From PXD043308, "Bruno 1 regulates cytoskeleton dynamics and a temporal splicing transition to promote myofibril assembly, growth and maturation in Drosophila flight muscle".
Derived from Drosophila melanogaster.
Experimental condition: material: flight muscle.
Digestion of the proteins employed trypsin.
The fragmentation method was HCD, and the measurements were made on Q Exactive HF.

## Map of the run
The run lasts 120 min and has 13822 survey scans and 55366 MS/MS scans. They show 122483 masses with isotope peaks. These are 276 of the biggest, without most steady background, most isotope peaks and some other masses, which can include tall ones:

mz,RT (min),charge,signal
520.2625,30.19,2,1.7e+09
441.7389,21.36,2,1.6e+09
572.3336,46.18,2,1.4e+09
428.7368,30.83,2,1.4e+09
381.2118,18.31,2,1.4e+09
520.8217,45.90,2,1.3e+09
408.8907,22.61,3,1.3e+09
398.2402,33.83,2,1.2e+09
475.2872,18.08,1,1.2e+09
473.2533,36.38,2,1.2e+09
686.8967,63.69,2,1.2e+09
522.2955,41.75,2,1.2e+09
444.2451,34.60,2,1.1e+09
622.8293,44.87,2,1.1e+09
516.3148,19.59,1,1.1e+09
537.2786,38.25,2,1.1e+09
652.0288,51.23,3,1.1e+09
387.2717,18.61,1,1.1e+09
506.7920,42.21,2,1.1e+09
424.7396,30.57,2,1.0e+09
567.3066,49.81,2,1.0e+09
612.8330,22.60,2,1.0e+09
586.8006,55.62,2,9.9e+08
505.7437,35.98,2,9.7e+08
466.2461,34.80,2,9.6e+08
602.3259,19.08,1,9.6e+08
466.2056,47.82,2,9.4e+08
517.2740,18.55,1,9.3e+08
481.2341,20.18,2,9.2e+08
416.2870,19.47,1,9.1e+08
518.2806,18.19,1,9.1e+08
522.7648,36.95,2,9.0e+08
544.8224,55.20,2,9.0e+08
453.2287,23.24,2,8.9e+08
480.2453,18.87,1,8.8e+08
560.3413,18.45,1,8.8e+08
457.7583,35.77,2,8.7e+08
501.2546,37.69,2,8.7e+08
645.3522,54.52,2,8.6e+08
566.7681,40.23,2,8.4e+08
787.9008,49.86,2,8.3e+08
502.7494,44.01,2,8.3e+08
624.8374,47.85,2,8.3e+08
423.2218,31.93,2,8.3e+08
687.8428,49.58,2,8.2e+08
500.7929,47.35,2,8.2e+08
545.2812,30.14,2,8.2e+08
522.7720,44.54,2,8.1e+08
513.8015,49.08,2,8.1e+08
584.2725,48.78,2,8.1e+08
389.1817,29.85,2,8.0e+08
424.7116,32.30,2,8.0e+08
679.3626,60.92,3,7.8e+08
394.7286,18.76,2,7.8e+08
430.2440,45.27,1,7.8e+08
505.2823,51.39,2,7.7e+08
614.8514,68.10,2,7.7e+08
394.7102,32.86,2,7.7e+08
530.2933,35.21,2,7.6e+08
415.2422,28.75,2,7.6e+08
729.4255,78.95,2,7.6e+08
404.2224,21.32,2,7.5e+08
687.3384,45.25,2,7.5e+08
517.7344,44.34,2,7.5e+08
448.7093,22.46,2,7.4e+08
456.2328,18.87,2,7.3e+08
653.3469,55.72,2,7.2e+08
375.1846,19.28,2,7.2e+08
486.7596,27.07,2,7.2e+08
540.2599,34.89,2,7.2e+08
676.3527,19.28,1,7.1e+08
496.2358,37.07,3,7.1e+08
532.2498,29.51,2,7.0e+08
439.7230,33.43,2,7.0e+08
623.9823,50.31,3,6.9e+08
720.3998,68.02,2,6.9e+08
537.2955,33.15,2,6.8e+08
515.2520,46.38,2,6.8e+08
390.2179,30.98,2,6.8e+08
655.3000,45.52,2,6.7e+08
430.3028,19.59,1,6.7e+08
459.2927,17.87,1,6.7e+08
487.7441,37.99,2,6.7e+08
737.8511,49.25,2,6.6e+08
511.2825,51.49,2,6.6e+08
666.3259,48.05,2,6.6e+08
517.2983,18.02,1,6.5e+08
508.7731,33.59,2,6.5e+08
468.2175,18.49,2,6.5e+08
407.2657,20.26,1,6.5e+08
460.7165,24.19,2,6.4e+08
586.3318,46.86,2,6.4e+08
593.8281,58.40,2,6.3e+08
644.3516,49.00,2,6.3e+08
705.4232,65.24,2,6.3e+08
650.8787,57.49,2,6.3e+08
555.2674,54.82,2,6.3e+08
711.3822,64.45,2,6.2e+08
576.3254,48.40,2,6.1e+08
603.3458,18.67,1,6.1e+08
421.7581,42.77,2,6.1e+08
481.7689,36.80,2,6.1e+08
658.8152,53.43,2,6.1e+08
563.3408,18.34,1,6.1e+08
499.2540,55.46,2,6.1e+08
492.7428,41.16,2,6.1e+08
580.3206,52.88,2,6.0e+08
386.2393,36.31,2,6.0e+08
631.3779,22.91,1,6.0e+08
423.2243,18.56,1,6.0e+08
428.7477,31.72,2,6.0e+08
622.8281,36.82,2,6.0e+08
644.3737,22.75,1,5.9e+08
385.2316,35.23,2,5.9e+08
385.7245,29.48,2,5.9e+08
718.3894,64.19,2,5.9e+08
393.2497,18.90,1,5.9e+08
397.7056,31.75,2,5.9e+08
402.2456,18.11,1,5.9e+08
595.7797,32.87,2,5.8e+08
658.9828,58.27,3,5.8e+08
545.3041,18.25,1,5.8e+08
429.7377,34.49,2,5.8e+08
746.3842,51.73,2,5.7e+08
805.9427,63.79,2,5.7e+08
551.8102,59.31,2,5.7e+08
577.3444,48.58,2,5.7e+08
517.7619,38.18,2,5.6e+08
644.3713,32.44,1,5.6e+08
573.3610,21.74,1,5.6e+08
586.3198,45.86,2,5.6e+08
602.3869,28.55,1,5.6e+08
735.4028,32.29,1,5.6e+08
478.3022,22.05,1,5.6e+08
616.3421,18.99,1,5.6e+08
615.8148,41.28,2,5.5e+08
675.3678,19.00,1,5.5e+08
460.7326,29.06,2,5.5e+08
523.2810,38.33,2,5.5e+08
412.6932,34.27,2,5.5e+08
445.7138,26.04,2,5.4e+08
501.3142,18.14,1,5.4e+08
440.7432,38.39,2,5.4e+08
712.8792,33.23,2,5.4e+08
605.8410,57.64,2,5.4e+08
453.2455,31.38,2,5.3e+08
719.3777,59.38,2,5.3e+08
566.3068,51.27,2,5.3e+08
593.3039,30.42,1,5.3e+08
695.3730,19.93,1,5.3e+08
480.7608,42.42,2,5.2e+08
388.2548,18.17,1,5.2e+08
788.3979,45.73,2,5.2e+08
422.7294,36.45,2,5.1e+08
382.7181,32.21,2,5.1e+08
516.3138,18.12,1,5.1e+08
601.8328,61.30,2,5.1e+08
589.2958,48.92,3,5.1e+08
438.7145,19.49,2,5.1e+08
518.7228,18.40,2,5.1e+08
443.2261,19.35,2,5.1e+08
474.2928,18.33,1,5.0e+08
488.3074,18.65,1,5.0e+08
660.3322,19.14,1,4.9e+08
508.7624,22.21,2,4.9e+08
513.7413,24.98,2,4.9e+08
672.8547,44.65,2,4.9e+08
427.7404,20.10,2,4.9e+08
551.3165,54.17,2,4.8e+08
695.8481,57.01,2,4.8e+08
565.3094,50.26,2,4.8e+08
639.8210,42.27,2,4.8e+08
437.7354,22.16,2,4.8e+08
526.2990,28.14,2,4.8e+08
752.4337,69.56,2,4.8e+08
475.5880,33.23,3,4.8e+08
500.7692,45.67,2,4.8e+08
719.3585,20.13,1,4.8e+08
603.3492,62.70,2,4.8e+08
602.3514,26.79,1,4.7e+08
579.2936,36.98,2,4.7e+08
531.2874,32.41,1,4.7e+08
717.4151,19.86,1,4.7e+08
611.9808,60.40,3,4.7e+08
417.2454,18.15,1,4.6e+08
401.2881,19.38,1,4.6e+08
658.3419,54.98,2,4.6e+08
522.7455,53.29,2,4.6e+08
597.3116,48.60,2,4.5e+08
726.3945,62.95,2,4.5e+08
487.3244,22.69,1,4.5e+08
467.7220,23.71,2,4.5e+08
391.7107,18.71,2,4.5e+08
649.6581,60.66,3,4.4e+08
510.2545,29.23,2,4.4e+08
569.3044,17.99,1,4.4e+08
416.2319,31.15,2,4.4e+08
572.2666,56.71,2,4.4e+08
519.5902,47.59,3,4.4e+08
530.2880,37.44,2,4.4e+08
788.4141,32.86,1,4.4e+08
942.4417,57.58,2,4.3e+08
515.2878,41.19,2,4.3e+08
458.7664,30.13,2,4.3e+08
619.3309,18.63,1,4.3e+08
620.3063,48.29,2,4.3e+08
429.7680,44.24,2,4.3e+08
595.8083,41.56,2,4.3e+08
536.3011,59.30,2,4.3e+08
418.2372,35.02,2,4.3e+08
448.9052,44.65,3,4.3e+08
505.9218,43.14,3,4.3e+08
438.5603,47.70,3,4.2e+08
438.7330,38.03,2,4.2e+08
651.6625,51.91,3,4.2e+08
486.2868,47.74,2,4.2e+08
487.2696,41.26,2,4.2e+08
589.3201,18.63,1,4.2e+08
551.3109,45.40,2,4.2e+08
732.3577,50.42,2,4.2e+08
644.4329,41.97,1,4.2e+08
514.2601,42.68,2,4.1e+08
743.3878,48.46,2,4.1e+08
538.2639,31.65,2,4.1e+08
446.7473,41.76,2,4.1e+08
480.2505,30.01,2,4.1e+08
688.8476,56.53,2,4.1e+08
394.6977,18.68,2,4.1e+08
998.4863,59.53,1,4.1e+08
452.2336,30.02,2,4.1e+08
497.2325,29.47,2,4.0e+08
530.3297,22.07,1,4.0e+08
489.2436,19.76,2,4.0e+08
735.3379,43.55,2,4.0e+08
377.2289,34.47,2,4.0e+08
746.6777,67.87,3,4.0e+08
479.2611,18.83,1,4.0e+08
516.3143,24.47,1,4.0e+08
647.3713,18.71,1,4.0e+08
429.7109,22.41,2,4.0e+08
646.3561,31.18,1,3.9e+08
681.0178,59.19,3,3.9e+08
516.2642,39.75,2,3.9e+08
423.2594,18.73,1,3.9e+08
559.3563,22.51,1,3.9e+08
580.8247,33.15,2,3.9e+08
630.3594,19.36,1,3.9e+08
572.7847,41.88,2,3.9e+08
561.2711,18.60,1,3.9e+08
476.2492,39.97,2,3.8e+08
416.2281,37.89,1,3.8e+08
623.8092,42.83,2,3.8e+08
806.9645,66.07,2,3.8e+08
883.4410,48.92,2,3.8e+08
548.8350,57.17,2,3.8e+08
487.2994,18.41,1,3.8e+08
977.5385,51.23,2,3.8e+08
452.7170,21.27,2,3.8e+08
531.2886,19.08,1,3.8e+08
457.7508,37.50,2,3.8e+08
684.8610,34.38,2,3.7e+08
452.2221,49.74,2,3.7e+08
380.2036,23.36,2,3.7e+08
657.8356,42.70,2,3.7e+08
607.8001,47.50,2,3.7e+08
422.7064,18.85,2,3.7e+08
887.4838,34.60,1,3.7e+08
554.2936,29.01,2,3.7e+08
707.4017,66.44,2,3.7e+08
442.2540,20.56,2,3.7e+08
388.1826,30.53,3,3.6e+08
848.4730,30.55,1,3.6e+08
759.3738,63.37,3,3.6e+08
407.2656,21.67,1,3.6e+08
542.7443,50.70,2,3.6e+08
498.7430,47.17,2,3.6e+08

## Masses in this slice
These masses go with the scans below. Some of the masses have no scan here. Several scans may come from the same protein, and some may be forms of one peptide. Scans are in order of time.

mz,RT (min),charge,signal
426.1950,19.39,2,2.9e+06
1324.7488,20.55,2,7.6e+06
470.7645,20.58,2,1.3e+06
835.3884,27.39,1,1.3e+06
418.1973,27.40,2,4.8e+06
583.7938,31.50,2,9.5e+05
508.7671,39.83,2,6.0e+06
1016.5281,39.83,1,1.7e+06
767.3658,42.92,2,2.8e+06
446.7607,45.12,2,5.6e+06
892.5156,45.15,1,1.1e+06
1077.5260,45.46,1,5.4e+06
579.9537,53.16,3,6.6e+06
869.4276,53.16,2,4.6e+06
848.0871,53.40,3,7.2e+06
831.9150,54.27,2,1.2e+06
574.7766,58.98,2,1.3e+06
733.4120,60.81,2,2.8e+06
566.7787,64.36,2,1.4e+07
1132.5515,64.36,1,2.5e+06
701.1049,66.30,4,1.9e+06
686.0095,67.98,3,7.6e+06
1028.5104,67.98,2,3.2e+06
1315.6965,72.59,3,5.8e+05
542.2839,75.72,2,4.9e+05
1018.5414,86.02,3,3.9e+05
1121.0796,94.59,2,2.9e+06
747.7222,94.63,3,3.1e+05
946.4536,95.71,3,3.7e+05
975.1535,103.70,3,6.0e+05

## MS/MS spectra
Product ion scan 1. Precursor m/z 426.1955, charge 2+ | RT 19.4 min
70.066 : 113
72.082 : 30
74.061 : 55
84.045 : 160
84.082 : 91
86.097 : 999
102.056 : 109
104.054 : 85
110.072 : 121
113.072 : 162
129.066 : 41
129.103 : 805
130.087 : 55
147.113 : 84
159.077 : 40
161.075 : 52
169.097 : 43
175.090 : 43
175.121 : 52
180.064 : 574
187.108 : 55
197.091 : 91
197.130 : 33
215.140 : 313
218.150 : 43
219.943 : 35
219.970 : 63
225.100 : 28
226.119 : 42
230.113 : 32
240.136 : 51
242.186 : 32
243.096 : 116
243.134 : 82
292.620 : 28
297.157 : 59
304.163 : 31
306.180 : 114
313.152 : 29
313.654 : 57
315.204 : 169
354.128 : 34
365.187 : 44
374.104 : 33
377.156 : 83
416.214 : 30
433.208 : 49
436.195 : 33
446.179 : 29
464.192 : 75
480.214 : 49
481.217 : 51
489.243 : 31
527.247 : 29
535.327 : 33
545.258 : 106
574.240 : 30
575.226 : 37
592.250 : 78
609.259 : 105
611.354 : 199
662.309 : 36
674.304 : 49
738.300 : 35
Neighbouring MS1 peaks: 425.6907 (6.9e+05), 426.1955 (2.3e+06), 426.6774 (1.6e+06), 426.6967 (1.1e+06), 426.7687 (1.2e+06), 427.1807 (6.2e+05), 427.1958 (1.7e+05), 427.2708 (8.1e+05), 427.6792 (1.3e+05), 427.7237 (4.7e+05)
Peak annotations: y1 = 147.11, y2 = 218.15, y3 = 365.19, y4 = 480.21, y5 = 609.26, y6 = 738.30, b2 = 243.13, y1-H2O = 129.10, y1-NH3 = 130.09, y4-CH4SO = 416.21, y5-CH4SO = 545.26, y6-CH4SO = 674.30, a2 = 215.14, imm E-H2O = 84.05, imm K-NH3 = 84.08, imm L/I = 86.10, imm E = 102.06, imm M = 104.05
Match: LEEDM(ox)AK
How sure: 0.99
Lower-ranked matches: none in contention

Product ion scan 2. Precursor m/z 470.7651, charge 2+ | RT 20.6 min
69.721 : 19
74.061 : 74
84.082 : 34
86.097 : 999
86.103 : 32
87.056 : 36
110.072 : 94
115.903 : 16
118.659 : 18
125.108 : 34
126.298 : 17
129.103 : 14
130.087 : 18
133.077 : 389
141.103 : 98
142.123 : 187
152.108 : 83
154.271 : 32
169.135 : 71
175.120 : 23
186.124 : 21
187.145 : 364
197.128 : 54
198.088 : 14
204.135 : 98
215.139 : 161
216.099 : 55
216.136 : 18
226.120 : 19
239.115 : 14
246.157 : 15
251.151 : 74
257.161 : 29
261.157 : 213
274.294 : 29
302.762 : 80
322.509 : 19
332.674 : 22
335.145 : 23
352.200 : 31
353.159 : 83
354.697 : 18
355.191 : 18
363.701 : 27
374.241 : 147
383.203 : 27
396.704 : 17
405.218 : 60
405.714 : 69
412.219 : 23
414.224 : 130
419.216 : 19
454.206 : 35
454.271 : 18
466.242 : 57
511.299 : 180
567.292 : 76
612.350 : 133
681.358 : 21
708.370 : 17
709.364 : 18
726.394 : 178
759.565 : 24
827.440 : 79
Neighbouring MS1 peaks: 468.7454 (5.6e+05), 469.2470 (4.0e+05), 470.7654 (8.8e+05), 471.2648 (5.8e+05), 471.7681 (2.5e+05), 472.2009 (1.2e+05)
Peak annotations: y2 = 261.16, y3 = 374.24, b2 = 257.16, b4 = 567.29, y1-H2O = 129.10, y1-NH3 = 130.09, imm K-NH3 = 84.08, imm L/I = 86.10, imm N = 87.06
Match: KQYFINK
How sure: 0.65
Lower-ranked matches: none in contention

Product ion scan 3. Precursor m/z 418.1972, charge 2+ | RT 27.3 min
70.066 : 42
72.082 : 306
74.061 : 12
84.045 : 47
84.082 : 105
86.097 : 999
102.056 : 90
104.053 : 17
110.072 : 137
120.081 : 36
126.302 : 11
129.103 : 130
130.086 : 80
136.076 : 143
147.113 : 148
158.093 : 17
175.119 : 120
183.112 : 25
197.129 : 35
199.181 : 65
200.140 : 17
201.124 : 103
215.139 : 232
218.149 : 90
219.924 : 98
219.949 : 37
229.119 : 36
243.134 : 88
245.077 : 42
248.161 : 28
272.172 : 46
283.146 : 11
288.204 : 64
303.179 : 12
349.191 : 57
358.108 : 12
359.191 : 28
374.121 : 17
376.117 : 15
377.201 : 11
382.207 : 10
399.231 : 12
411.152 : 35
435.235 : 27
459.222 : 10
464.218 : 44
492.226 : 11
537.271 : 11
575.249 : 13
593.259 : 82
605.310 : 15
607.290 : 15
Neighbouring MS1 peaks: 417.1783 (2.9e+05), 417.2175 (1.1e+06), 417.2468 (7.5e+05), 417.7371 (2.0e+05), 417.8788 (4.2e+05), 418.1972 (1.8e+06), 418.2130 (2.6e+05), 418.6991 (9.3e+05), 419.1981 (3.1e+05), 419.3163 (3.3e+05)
Compared with scan 1, this peptide measures about 16.00 Da lighter. Shared peaks include scan 1's b2, y1 and y2. Moved by the same mass: that scan's y3 to 349.19, y4 to 464.22, y5 to 593.26.
Peak annotations: y1 = 147.11, y2 = 218.15, y3 = 349.19, y4 = 464.22, y5 = 593.26, b2 = 243.13, y1-H2O = 129.10, y1-NH3 = 130.09, y2-H2O = 200.14, y2-NH3 = 201.12, y5-H2O = 575.25, a2 = 215.14, internal ED = 245.08, internal EDM-H2O = 358.11, internal EED = 374.12, internal EDM = 376.12, imm E-H2O = 84.05, imm K-NH3 = 84.08, imm L/I = 86.10, imm E = 102.06, imm M = 104.05
Match: LEEDMAK
How sure: 0.99
Lower-ranked matches: none in contention

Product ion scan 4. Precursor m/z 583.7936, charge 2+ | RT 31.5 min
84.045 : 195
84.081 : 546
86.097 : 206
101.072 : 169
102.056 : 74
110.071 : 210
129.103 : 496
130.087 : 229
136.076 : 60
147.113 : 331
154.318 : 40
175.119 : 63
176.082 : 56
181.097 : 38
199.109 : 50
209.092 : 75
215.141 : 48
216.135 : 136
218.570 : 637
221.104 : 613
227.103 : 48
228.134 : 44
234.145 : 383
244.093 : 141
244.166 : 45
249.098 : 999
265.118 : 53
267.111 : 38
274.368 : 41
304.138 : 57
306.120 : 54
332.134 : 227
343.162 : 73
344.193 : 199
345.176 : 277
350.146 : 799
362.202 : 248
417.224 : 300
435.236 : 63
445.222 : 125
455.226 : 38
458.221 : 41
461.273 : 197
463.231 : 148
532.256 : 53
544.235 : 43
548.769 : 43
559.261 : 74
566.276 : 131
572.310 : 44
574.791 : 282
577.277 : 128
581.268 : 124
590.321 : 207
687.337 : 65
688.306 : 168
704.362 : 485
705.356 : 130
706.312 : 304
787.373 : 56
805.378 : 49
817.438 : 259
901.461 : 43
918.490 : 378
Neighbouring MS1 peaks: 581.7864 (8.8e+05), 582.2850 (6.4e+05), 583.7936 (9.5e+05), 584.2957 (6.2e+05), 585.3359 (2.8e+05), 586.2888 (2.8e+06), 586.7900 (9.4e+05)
Peak annotations: y1 = 147.11, y3 = 461.27, y4 = 590.32, y5 = 704.36, y6 = 817.44, b2 = 350.15, b3 = 463.23, b4 = 577.28, b5 = 706.31, y1-H2O = 129.10, y1-NH3 = 130.09, y4-H2O = 572.31, y5-NH3 = 687.34, b2-H2O = 332.13, b3-H2O = 445.22, b4-H2O = 559.26, b5-H2O = 688.31, a3 = 435.24, parent-H2O^2 = 574.79, imm E-H2O = 84.05, imm K-NH3 = 84.08, imm L/I = 86.10, imm Q = 101.07, imm E = 102.06, imm Y = 136.08
Match: YWINEK(cm)QK
How sure: 0.55
Lower-ranked matches: none in contention

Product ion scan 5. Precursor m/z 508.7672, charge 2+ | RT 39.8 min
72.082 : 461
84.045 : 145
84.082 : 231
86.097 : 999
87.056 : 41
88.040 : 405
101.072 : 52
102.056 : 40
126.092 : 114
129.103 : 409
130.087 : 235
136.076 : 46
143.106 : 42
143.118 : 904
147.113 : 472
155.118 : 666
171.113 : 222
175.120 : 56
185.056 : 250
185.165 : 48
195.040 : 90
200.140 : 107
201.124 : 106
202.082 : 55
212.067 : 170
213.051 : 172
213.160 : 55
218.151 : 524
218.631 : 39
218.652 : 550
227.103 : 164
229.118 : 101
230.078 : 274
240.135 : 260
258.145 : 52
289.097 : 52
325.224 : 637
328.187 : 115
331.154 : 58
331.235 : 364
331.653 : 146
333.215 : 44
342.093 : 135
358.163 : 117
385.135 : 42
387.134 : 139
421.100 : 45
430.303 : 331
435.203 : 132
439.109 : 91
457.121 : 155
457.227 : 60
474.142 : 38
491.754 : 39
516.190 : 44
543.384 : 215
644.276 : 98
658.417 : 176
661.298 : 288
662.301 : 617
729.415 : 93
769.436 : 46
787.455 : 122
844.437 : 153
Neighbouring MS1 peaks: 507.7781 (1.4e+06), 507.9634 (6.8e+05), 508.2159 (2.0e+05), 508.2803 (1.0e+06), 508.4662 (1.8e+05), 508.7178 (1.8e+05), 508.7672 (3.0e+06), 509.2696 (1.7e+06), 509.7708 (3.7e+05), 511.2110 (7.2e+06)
Peak annotations: y1 = 147.11, y2 = 218.15, y3 = 331.24, y4 = 430.30, y5 = 543.38, y6 = 658.42, y7 = 787.46, b2 = 230.08, b4 = 474.14, y1-H2O = 129.10, y1-NH3 = 130.09, y2-H2O = 200.14, y2-NH3 = 201.12, b2-H2O = 212.07, b2-NH3 = 213.05, b3-NH3 = 342.09, b4-NH3 = 457.12, a1 = 88.04, a2 = 202.08, internal IV-CO = 185.17, internal IV = 213.16, internal DI = 229.12, internal DIV = 328.19, internal EDI = 358.16, internal EDIV = 457.23, imm V = 72.08, imm E-H2O = 84.05, imm K-NH3 = 84.08, imm L/I = 86.10, imm N = 87.06, imm E = 102.06
Match: DNEDIVIAK
How sure: 0.99
Lower-ranked matches: none in contention

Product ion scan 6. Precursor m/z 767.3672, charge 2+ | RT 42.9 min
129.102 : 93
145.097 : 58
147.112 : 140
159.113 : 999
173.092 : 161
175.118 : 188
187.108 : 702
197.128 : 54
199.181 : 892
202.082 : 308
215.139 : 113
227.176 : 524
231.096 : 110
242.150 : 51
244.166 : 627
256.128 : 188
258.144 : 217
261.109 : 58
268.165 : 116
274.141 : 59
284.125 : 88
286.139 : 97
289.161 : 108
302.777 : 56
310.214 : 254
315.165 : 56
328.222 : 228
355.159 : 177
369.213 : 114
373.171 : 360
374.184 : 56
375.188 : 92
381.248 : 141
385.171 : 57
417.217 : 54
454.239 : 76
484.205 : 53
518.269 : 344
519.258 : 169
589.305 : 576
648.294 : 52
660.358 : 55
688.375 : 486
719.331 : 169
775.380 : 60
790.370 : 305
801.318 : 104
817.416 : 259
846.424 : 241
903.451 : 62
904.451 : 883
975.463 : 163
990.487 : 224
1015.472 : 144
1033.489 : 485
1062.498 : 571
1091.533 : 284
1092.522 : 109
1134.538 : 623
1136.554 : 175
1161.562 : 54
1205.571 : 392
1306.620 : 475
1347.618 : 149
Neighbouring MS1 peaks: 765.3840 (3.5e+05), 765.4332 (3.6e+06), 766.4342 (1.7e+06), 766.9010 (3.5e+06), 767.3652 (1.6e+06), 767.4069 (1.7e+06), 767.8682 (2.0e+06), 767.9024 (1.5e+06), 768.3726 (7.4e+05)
Peak annotations: y1 = 147.11, y2 = 244.17, y6 = 660.36, y7 = 775.38, y8 = 846.42, y9 = 975.46, y10 = 1062.50, y11 = 1161.56, y13 = 1347.62, b2 = 187.11, b3 = 258.14, b4 = 373.17, y1-H2O = 129.10, b4-H2O = 355.16, a2 = 159.11, internal VAD = 286.14
Match: SVADVSEADTESVPK
How sure: 0.99
Lower-ranked matches: none in contention
Apparently also in the isolation window: LLTATESEVATQNR/2 at m/z 766.90, with y1 = 175.12, b2 = 227.18, y2 = 289.16, b3 = 328.22, y3 = 417.22, y4 = 518.27, y5 = 589.31, y6 = 688.38, y7 = 817.42, y8 = 904.45, y9 = 1033.49, y10 = 1134.54, y11 = 1205.57, y12 = 1306.62

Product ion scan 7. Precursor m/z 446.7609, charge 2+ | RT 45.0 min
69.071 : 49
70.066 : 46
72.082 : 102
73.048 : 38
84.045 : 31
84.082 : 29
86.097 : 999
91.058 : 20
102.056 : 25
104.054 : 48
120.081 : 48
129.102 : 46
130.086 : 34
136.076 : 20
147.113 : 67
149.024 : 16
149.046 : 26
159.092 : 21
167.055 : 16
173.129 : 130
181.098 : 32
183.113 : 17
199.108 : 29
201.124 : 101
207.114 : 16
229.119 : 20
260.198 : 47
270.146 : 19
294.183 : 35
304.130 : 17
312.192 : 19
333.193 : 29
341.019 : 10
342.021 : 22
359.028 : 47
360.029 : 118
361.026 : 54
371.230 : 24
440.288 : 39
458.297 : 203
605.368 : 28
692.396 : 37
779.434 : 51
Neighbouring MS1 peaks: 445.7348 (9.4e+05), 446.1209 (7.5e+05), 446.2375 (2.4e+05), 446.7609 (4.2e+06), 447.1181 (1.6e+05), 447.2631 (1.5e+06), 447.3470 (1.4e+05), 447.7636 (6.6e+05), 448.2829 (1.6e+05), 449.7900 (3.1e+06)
Peak annotations: y1 = 147.11, y2 = 260.20, y4 = 458.30, y5 = 605.37, y6 = 692.40, y7 = 779.43, b2 = 201.12, y1-H2O = 129.10, y1-NH3 = 130.09, y4-H2O = 440.29, y5-H2O^2 = 294.18, b2-H2O = 183.11, b3-H2O = 270.15, a2 = 173.13, internal PT-H2O = 181.10, internal PT = 199.11, internal PTI = 312.19, imm P = 70.07, imm K-NH3 = 84.08, imm L/I = 86.10, imm F = 120.08
Match: ISSFPTIK
How sure: 0.99
Lower-ranked matches: none in contention

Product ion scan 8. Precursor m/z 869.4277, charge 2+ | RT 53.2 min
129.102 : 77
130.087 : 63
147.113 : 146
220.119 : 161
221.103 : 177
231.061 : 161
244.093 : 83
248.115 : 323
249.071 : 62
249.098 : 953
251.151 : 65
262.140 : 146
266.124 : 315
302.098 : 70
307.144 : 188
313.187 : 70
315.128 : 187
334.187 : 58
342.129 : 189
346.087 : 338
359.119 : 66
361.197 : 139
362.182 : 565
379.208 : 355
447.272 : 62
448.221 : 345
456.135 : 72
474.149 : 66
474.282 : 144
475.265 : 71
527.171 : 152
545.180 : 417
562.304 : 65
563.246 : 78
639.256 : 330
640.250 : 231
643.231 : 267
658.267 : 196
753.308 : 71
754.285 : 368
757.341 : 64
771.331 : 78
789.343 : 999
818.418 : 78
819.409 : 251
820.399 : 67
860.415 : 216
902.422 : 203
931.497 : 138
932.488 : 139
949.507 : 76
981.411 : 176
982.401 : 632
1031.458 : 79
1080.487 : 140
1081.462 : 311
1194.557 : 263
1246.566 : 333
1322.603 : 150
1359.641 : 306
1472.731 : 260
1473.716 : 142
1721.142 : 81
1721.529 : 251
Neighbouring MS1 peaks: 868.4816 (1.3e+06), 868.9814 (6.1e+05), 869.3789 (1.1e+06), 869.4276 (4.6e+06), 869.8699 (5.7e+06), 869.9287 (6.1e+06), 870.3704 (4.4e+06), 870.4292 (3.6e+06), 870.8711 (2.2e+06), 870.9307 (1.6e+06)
Peak annotations: y1 = 147.11, y2 = 262.14, y3 = 448.22, y4 = 563.25, y6 = 789.34, y7 = 902.42, y8 = 1031.46, y10 = 1246.57, y11 = 1359.64, y12 = 1472.73, b2 = 266.12, b3 = 379.21, b8 = 949.51, b8^2 = 475.27, y1-H2O = 129.10, y1-NH3 = 130.09, y6-H2O = 771.33, b2-H2O = 248.12, b2-NH3 = 249.10, b3-H2O = 361.20, b3-NH3 = 362.18, b4-H2O = 474.28, b5-NH3 = 562.30, b7-H2O = 818.42, b7-NH3 = 819.41, b8-H2O = 931.50, b8-NH3 = 932.49, parent-H2O^2 = 860.42, internal HL = 251.15, internal PED = 342.13, internal PEDWD = 643.23
Match: QHLLSQELPEDWDK
How sure: 0.99
Lower-ranked matches: none in contention

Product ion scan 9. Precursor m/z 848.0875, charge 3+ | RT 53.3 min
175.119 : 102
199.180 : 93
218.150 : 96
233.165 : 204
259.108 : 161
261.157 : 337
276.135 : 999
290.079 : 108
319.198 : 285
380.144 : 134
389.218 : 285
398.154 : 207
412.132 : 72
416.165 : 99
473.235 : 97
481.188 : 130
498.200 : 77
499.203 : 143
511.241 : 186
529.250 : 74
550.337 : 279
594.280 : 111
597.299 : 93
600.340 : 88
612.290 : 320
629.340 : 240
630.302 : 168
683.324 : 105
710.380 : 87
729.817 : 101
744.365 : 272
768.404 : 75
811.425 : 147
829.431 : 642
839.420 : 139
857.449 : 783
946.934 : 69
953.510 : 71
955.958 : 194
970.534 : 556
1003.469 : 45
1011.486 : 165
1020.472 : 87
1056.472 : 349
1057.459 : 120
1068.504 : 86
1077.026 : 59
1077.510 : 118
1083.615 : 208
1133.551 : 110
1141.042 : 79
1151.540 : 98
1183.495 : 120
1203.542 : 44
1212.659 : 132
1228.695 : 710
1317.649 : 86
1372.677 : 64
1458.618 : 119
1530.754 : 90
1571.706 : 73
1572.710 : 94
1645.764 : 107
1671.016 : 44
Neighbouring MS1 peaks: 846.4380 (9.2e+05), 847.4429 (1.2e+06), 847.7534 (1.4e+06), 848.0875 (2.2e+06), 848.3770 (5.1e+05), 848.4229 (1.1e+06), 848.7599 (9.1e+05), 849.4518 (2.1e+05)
Peak annotations: no assignments
Match: no reliable match
A peptide near this m/z would explain some peaks: FQIIEHQDGTC(cam)ELIIDRPDNK/3 at m/z 847.75, with y2 = 261.16, b2 = 276.14, b3 = 389.22, y4 = 473.24, y5 = 629.34, y6 = 744.37, b6 = 768.40, y7 = 857.45, y8 = 970.53, b8 = 1011.49, b9 = 1068.50, y9 = 1083.62, y10 = 1212.66, y13 = 1530.75, b13 = 1571.71

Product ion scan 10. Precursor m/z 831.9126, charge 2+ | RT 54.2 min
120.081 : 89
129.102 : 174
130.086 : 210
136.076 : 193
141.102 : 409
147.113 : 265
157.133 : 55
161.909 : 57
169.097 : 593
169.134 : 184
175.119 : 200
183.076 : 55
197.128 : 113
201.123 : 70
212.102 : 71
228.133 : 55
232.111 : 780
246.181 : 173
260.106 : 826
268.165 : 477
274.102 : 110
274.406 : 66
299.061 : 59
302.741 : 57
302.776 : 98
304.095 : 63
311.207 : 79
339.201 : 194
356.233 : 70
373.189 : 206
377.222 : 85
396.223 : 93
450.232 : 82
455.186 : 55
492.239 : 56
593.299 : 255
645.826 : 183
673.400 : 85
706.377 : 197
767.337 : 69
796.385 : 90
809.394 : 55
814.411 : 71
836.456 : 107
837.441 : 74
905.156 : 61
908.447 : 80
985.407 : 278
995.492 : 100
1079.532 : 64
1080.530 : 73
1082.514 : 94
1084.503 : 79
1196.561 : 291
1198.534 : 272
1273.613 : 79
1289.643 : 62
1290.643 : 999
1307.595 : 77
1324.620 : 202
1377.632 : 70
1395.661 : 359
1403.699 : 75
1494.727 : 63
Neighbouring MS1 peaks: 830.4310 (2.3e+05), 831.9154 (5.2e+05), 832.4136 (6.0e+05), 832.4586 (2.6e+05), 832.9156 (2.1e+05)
Peak annotations: y1 = 147.11, y2 = 246.18, y3 = 377.22, y5 = 593.30, y6 = 706.38, y8 = 908.45, y9 = 995.49, y10 = 1082.51, y11 = 1196.56, y12 = 1324.62, y13 = 1395.66, y14 = 1494.73, y15^2 = 796.39, b2 = 169.10, b3 = 268.17, b4 = 339.20, y1-H2O = 129.10, y1-NH3 = 130.09, y12-NH3 = 1307.60, y13-H2O = 1377.63, b5-NH3 = 450.23, a2 = 141.10, a4 = 311.21, internal PV-CO = 169.13, internal PV = 197.13, internal PVAQ = 396.22
Match: APVAQNSSAMLTDMVK
How sure: 0.99
Lower-ranked matches: none in contention

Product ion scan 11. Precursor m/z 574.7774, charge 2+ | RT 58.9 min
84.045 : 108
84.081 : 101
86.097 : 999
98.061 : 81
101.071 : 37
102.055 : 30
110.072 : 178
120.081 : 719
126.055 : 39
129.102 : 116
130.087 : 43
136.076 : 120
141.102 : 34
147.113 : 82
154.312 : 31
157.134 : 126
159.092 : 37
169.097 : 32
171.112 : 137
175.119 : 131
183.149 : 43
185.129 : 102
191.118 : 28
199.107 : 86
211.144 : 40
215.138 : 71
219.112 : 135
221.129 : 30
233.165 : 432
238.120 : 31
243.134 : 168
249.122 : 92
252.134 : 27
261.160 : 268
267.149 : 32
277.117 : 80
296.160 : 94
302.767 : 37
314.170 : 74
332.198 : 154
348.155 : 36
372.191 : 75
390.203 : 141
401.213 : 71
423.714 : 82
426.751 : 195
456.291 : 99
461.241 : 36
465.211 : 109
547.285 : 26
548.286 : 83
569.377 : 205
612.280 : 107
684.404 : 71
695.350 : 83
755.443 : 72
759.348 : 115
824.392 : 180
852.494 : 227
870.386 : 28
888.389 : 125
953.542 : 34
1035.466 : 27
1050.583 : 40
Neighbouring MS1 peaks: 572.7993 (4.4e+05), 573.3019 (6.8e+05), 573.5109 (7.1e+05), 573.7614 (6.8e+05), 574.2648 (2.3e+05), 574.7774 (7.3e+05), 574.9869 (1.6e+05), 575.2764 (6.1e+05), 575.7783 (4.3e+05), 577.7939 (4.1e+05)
Peak annotations: y1 = 147.11, y4 = 465.21, y5 = 612.28, y6 = 759.35, y8 = 1035.47, b2 = 261.16, b3 = 390.20, b7 = 888.39, y1-H2O = 129.10, y1-NH3 = 130.09, y4-CH4SO = 401.21, y5-CH4SO = 548.29, y6-CH4SO = 695.35, y7-CH4SO = 824.39, b3-H2O = 372.19, b7-H2O = 870.39, a2 = 233.17, internal FE-CO = 249.12, internal FE = 277.12, imm E-H2O = 84.05, imm K-NH3 = 84.08, imm L/I = 86.10, imm E = 102.06, imm F = 120.08
Match: IFEFFGM(ox)NK
How sure: 0.99
Lower-ranked matches: none in contention

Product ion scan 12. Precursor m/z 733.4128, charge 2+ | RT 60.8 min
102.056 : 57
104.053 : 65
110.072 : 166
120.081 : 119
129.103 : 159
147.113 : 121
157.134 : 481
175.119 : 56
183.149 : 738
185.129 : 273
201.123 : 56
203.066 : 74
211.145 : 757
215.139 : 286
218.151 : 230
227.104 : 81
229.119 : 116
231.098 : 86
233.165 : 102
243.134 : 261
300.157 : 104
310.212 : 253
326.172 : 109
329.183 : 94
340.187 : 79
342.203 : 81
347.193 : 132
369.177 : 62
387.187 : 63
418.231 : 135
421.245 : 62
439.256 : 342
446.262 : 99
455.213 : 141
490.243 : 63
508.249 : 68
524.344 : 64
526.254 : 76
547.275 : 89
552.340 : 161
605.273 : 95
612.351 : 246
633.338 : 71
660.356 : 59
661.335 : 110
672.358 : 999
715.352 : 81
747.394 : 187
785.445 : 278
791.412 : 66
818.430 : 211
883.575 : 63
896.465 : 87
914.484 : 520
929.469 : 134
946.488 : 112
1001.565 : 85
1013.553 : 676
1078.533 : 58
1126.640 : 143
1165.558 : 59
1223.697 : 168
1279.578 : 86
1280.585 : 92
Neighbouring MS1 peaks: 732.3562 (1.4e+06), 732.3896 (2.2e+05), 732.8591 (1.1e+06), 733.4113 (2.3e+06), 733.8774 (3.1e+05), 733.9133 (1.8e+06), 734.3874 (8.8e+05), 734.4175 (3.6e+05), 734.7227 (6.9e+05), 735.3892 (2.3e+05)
Peak annotations: y1 = 147.11, y2 = 218.15, y3 = 347.19, y4 = 446.26, y6 = 672.36, y7 = 785.45, y8 = 914.48, y9 = 1013.55, y10 = 1126.64, y11 = 1223.70, y11^2 = 612.35, b2 = 243.13, b3 = 340.19, b5 = 552.34, y1-H2O = 129.10, y2-NH3 = 201.12, y3-H2O = 329.18, a2 = 215.14, a5 = 524.34, internal PL-CO = 183.15, internal PL = 211.15, internal EP = 227.10, internal VE = 229.12, internal PLV = 310.21, internal PEV = 326.17, internal LVE = 342.20, internal EPLV = 439.26, internal PEVE = 455.21, internal PEVEA = 526.25, imm E = 102.06
Match: IEPLVEIPEVEAK
How sure: 0.99
Lower-ranked matches: none in contention
Apparently also in the isolation window: ALDSMQASLEAEAK/2 at m/z 732.36, with b2 = 185.13, b3 = 300.16, b4 = 387.19, y4 = 418.23, y5 = 547.28, y6 = 660.36, y7 = 747.39, y8 = 818.43, y9 = 946.49, y12 = 1279.58

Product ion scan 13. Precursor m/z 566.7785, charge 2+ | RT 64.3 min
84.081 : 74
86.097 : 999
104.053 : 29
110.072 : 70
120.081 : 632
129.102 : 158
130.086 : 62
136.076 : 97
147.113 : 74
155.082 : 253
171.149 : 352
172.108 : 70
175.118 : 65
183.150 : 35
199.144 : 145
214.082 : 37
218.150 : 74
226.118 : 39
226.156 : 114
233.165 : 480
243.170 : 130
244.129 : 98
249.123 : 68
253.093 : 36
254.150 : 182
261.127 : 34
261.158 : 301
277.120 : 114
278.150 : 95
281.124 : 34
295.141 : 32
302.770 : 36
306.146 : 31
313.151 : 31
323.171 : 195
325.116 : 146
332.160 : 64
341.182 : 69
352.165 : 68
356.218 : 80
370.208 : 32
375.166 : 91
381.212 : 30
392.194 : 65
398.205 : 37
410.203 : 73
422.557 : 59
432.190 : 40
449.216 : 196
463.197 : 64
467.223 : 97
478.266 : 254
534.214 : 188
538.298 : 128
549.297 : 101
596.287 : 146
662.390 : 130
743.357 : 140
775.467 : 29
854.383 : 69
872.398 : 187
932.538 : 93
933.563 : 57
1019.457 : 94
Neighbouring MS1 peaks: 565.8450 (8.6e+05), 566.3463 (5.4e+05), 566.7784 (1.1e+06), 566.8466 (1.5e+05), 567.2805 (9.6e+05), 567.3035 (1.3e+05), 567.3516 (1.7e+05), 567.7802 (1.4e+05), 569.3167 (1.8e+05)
Against scan 11, this peptide measures about 16.00 Da lighter. Shared peaks include that scan's b2 and y1. Moved by the same mass: scan 11's b7 to 872.40, y4 to 449.22, y5 to 596.29, y6 to 743.36, y8 to 1019.46.
Peak annotations: y1 = 147.11, y3 = 392.19, y4 = 449.22, y5 = 596.29, y6 = 743.36, y8 = 1019.46, b2 = 261.16, b7 = 872.40, y1-H2O = 129.10, y1-NH3 = 130.09, y2-NH3 = 244.13, y3-NH3 = 375.17, y4-NH3 = 432.19, b7-H2O = 854.38, a2 = 233.17, internal FE-CO = 249.12, internal FE = 277.12, internal FF = 295.14, internal FFG = 352.17, imm K-NH3 = 84.08, imm L/I = 86.10, imm M = 104.05, imm F = 120.08
Match: IFEFFGMNK
How sure: 0.99
Lower-ranked matches: none in contention

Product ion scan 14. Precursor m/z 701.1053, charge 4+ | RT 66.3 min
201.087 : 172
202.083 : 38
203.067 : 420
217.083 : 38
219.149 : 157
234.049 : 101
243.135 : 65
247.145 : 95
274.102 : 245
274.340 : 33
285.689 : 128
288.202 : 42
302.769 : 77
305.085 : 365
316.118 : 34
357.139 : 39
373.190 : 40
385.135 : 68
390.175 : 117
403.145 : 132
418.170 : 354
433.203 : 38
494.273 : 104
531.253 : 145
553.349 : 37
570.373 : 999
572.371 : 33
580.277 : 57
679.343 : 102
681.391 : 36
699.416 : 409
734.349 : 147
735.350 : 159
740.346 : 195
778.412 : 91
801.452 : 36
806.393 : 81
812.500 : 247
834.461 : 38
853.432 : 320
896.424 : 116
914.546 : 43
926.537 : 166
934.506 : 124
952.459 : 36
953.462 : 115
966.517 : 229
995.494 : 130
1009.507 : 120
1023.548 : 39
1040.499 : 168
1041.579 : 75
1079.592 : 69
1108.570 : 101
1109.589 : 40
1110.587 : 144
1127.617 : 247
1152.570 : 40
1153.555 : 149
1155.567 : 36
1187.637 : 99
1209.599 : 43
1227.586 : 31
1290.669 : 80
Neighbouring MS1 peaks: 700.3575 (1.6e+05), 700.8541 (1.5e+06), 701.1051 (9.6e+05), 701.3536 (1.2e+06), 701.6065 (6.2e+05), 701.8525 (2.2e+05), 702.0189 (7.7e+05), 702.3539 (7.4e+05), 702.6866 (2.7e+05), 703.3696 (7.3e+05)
Peak annotations: no assignments
Match: none found

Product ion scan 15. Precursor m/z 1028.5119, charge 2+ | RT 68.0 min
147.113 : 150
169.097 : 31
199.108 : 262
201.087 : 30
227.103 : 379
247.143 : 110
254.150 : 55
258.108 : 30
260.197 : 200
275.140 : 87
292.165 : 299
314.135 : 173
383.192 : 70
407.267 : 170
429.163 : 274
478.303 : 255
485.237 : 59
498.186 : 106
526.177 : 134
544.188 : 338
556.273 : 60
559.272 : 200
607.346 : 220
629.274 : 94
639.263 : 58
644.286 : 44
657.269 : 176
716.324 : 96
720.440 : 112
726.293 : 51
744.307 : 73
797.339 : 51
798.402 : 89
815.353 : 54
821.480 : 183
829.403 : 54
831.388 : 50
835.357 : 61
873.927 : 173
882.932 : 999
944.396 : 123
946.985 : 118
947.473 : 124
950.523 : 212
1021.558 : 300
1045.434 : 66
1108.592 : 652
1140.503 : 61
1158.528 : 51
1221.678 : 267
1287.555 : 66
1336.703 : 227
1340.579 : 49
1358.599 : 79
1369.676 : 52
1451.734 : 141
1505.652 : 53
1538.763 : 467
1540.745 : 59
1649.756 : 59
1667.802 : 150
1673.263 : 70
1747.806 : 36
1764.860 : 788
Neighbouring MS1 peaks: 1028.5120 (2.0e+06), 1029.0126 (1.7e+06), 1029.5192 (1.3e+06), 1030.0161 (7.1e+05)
Peak annotations: y1 = 147.11, y2 = 260.20, y3 = 407.27, y4 = 478.30, y5 = 607.35, y7 = 821.48, y8 = 950.52, y9 = 1021.56, y10 = 1108.59, y11 = 1221.68, y12 = 1336.70, y13 = 1451.73, y14 = 1538.76, y15 = 1667.80, y16 = 1764.86, y16^2 = 882.93, y17^2 = 946.99, b2 = 292.17, b7 = 835.36, b15 = 1649.76, y16-H2O^2 = 873.93, b2-NH3 = 275.14, internal PE-CO = 199.11, internal AE = 201.09, internal PE = 227.10, internal PES = 314.14, internal PESD = 429.16, internal PESDD = 544.19
Match: YKPESDDLSAETIEAFLK
How sure: 0.99
Lower-ranked matches: none in contention

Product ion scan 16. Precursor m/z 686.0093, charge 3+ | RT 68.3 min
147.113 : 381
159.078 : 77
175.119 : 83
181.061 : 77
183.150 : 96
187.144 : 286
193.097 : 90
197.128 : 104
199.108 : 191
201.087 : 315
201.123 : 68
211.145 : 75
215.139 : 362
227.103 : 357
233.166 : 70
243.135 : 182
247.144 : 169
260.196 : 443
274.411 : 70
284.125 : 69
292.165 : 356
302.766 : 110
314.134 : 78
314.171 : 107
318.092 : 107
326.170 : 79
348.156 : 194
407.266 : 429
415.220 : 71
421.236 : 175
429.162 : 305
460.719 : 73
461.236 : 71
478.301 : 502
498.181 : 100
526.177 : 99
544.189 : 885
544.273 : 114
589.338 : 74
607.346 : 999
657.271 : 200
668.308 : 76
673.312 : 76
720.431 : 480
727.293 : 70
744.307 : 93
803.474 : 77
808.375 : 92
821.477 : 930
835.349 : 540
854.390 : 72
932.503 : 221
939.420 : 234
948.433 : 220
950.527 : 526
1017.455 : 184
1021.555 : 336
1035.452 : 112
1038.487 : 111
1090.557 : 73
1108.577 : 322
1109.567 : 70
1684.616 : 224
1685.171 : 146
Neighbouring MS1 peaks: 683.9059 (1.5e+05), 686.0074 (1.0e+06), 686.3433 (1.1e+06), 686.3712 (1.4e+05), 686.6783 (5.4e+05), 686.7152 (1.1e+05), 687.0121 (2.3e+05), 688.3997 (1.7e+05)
The same neutral mass as scan 15, in a different charge state and at about the same time. Recurring here: that scan's y2, y3, y4, y5, y7, y8, y9 and y10.
Peak annotations: y1 = 147.11, y2 = 260.20, y3 = 407.27, y4 = 478.30, y5 = 607.35, y6 = 720.43, y7 = 821.48, y8 = 950.53, y9 = 1021.56, y10 = 1108.58, b2 = 292.17, b7 = 835.35, b8 = 948.43, b9 = 1035.45, y5-H2O = 589.34, y7-H2O = 803.47, y8-H2O = 932.50, b9-H2O = 1017.46, internal SA = 159.08, internal TI-CO = 187.14, internal TI-H2O = 197.13, internal PE-CO = 199.11, internal AE = 201.09, internal LS = 201.12, internal TI = 215.14, internal PE = 227.10, internal IE = 243.14, internal PES = 314.13, internal IEA = 314.17, internal SDD = 318.09, internal EAF = 348.16, internal AETI = 415.22, internal PESD = 429.16, internal PESDD = 544.19, internal PESDDL = 657.27
Match: YKPESDDLSAETIEAFLK
How sure: 0.99
Lower-ranked matches: none in contention

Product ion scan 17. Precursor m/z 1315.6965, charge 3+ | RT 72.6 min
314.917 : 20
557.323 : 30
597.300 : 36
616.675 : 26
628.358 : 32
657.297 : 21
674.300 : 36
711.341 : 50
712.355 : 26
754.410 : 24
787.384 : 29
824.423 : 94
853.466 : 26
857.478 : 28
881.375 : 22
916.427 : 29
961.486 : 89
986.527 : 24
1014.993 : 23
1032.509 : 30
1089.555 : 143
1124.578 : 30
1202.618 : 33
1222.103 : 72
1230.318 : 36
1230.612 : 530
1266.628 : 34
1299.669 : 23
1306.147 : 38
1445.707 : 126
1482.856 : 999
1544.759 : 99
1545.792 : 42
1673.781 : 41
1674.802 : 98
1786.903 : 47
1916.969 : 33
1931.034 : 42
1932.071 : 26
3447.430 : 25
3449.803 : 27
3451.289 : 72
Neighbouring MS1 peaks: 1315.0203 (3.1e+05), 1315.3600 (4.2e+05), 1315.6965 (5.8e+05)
Peak annotations: no assignments
Match: unassigned

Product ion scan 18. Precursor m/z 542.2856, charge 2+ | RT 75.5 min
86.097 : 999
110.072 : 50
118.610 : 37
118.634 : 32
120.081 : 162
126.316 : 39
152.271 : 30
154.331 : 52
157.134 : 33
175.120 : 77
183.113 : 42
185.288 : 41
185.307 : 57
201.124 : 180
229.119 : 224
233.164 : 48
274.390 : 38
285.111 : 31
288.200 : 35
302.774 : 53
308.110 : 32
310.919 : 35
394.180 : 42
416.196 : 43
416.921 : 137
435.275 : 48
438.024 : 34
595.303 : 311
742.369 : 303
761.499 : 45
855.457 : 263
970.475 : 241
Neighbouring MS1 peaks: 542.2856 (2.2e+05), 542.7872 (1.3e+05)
Peak annotations: y1 = 175.12, y2 = 288.20, y3 = 435.28, y4 = 595.30, y5 = 742.37, y6 = 855.46, y7 = 970.48, b2 = 229.12, a2 = 201.12, internal FC(cam) = 308.11, imm L/I = 86.10, imm F = 120.08
Match: IDLFC(cam)FLR
How sure: 0.99
Lower-ranked matches: none in contention

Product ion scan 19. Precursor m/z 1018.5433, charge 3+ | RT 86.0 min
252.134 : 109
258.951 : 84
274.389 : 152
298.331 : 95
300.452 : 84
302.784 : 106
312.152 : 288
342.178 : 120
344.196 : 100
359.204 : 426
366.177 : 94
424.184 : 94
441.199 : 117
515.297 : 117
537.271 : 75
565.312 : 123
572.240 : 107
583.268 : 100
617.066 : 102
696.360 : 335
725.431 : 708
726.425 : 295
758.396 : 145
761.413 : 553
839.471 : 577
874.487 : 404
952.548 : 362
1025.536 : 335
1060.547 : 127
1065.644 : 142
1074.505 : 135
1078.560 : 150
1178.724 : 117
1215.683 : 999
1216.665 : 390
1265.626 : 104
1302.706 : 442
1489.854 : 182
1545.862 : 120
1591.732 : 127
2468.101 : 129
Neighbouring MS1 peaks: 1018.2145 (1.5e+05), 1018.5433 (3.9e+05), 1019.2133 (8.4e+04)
Peak annotations: y7 = 761.41, y8 = 874.49, y11 = 1215.68, y12 = 1302.71, b6 = 565.31, b7 = 696.36, b11 = 1078.56, y3-H2O = 344.20, b11-H2O = 1060.55
Match: IHSGAVMPATLWGLSDLSPMILGTLQNTK isolated at M+2
How sure: 0.90
Lower-ranked matches: none in contention

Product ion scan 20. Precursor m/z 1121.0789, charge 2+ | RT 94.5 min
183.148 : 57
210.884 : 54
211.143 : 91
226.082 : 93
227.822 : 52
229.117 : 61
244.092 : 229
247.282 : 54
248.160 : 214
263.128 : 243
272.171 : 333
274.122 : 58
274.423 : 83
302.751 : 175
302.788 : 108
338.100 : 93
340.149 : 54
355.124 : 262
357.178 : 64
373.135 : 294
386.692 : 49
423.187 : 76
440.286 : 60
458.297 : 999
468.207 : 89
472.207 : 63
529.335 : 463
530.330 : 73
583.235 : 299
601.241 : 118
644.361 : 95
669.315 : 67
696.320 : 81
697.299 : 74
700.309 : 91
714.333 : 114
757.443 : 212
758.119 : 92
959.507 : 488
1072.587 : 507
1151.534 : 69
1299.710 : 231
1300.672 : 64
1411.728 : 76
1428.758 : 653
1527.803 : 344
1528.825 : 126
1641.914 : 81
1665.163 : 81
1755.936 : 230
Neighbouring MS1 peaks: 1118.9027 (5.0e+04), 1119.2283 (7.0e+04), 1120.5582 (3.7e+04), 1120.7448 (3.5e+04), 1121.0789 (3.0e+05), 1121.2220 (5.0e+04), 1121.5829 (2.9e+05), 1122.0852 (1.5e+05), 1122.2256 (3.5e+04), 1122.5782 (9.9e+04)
Peak annotations: y2 = 248.16, y4 = 458.30, y5 = 529.34, y6 = 644.36, y7 = 757.44, y9 = 959.51, y10 = 1072.59, y12 = 1299.71, y13 = 1428.76, y16 = 1755.94, b2 = 244.09, b3 = 373.14, b5 = 601.24, b6 = 714.33, y4-H2O = 440.29, y13-NH3 = 1411.73, b2-H2O = 226.08, b3-H2O = 355.12, b4-H2O = 468.21, b5-H2O = 583.24, b6-H2O = 696.32, b6-NH3 = 697.30, internal PI-CO = 183.15, internal PI = 211.14, internal ID = 229.12, internal NEI = 357.18
Match: ENEIDLVENIISDLDAPITK
How sure: 0.99
Lower-ranked matches: none in contention

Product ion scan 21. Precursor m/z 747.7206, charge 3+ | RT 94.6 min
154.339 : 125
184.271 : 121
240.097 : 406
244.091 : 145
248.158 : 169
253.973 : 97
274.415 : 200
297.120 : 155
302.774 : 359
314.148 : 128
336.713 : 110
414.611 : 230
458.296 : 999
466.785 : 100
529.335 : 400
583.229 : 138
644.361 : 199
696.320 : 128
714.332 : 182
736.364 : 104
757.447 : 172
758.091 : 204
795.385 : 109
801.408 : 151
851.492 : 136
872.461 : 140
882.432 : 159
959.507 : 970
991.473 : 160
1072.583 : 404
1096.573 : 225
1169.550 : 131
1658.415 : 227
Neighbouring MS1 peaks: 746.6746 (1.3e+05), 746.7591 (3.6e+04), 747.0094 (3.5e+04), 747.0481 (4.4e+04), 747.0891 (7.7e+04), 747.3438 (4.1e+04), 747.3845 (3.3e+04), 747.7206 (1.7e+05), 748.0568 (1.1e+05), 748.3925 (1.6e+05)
The same neutral mass as scan 20, in a different charge state and at about the same time. The peaks in common include scan 20's b6, y2, y4, y5, y6, y7, y9 and y10.
Peak annotations: y2 = 248.16, y4 = 458.30, y5 = 529.34, y6 = 644.36, y7 = 757.45, y8 = 872.46, y9 = 959.51, y10 = 1072.58, b2 = 244.09, b6 = 714.33, b10 = 1169.55, b5-H2O = 583.23, b6-H2O = 696.32, b7-H2O = 795.39
Match: ENEIDLVENIISDLDAPITK
How sure: 0.99
Lower-ranked matches: none in contention

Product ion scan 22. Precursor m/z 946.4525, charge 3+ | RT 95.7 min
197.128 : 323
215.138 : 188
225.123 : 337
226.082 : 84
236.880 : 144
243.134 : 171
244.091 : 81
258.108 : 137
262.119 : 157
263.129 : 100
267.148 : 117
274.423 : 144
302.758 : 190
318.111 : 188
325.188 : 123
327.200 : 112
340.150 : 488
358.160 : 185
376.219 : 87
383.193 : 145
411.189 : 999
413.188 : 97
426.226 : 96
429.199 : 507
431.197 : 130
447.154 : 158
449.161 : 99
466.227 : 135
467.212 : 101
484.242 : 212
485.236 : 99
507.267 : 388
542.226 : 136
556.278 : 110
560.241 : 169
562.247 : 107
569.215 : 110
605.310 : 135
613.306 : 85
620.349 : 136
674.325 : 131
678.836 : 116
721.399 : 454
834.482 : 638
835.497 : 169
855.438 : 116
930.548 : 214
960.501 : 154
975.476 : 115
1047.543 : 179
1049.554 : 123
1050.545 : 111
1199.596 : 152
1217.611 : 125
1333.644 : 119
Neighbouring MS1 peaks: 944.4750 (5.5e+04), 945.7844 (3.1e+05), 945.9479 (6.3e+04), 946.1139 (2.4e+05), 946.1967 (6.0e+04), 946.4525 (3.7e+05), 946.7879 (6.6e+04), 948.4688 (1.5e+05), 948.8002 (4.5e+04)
Peak annotations: no assignments
Match: no confident match

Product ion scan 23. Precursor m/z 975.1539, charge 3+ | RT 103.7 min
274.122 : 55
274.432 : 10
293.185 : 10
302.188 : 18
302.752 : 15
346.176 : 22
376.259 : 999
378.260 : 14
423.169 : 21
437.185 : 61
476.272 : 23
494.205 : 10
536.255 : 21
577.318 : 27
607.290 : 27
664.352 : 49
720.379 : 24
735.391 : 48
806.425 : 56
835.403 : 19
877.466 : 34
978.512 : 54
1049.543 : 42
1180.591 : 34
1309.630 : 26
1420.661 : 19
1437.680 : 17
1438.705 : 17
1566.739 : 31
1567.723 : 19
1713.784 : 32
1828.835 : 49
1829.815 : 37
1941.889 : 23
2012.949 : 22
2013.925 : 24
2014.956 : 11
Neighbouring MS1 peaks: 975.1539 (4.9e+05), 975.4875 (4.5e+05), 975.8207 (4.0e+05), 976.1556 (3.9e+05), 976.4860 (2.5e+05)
Peak annotations: no assignments
Match: none found

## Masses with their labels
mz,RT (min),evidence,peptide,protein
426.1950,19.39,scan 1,LEEDM(ox)AK,Pdi
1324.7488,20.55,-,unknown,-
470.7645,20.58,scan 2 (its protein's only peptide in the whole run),KQYFINK (uncertain),"Nipped-B, if the peptide is right (rests on one peptide)"
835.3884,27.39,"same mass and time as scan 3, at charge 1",LEEDMAK,Pdi
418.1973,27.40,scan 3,LEEDMAK,Pdi
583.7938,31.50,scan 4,YWINEK(cm)QK (uncertain),"kst, if the peptide is right"
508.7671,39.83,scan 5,DNEDIVIAK,Pdi
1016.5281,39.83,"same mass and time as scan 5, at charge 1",DNEDIVIAK,Pdi
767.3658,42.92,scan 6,SVADVSEADTESVPK,Akap200
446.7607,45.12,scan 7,ISSFPTIK,Pdi
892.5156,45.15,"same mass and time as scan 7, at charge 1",ISSFPTIK,Pdi
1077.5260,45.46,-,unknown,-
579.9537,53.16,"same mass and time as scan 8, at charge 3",QHLLSQELPEDWDK,Pdi
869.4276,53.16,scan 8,QHLLSQELPEDWDK,Pdi
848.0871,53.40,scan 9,unknown,-
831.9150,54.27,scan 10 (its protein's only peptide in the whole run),APVAQNSSAMLTDMVK,EMC3 (rests on one peptide)
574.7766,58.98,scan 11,IFEFFGM(ox)NK,Pdi
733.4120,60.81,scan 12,IEPLVEIPEVEAK,Akap200
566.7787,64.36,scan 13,IFEFFGMNK,Pdi
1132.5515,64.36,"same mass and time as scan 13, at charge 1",IFEFFGMNK,Pdi
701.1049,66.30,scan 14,unknown,-
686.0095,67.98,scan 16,YKPESDDLSAETIEAFLK,Pdi
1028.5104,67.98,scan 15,YKPESDDLSAETIEAFLK,Pdi
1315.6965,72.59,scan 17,unknown,-
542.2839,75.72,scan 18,IDLFC(cam)FLR,kst
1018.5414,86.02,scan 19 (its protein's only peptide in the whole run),IHSGAVMPATLWGLSDLSPMILGTLQNTK isolated at M+2,Gp210 (rests on one peptide)
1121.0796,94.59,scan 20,ENEIDLVENIISDLDAPITK,Akap200
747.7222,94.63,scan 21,ENEIDLVENIISDLDAPITK,Akap200
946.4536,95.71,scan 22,unknown,-
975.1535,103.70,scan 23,unknown,-

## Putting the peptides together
- Scans 1, 3, 5, 7, 8, 11, 13, 15 and 16: 6 peptides of Protein disulfide-isomerase (Pdi, P54399). These scans cover residues 301-309, 320-344, 353-366, 416-424 and 437-444 of its 496 residues.
- Scans 6, 12, 20 and 21: 3 peptides of A-kinase anchor protein 200 (Akap200, Q9VLL3). These scans cover residues 417-444 and 683-702 of its 753 residues.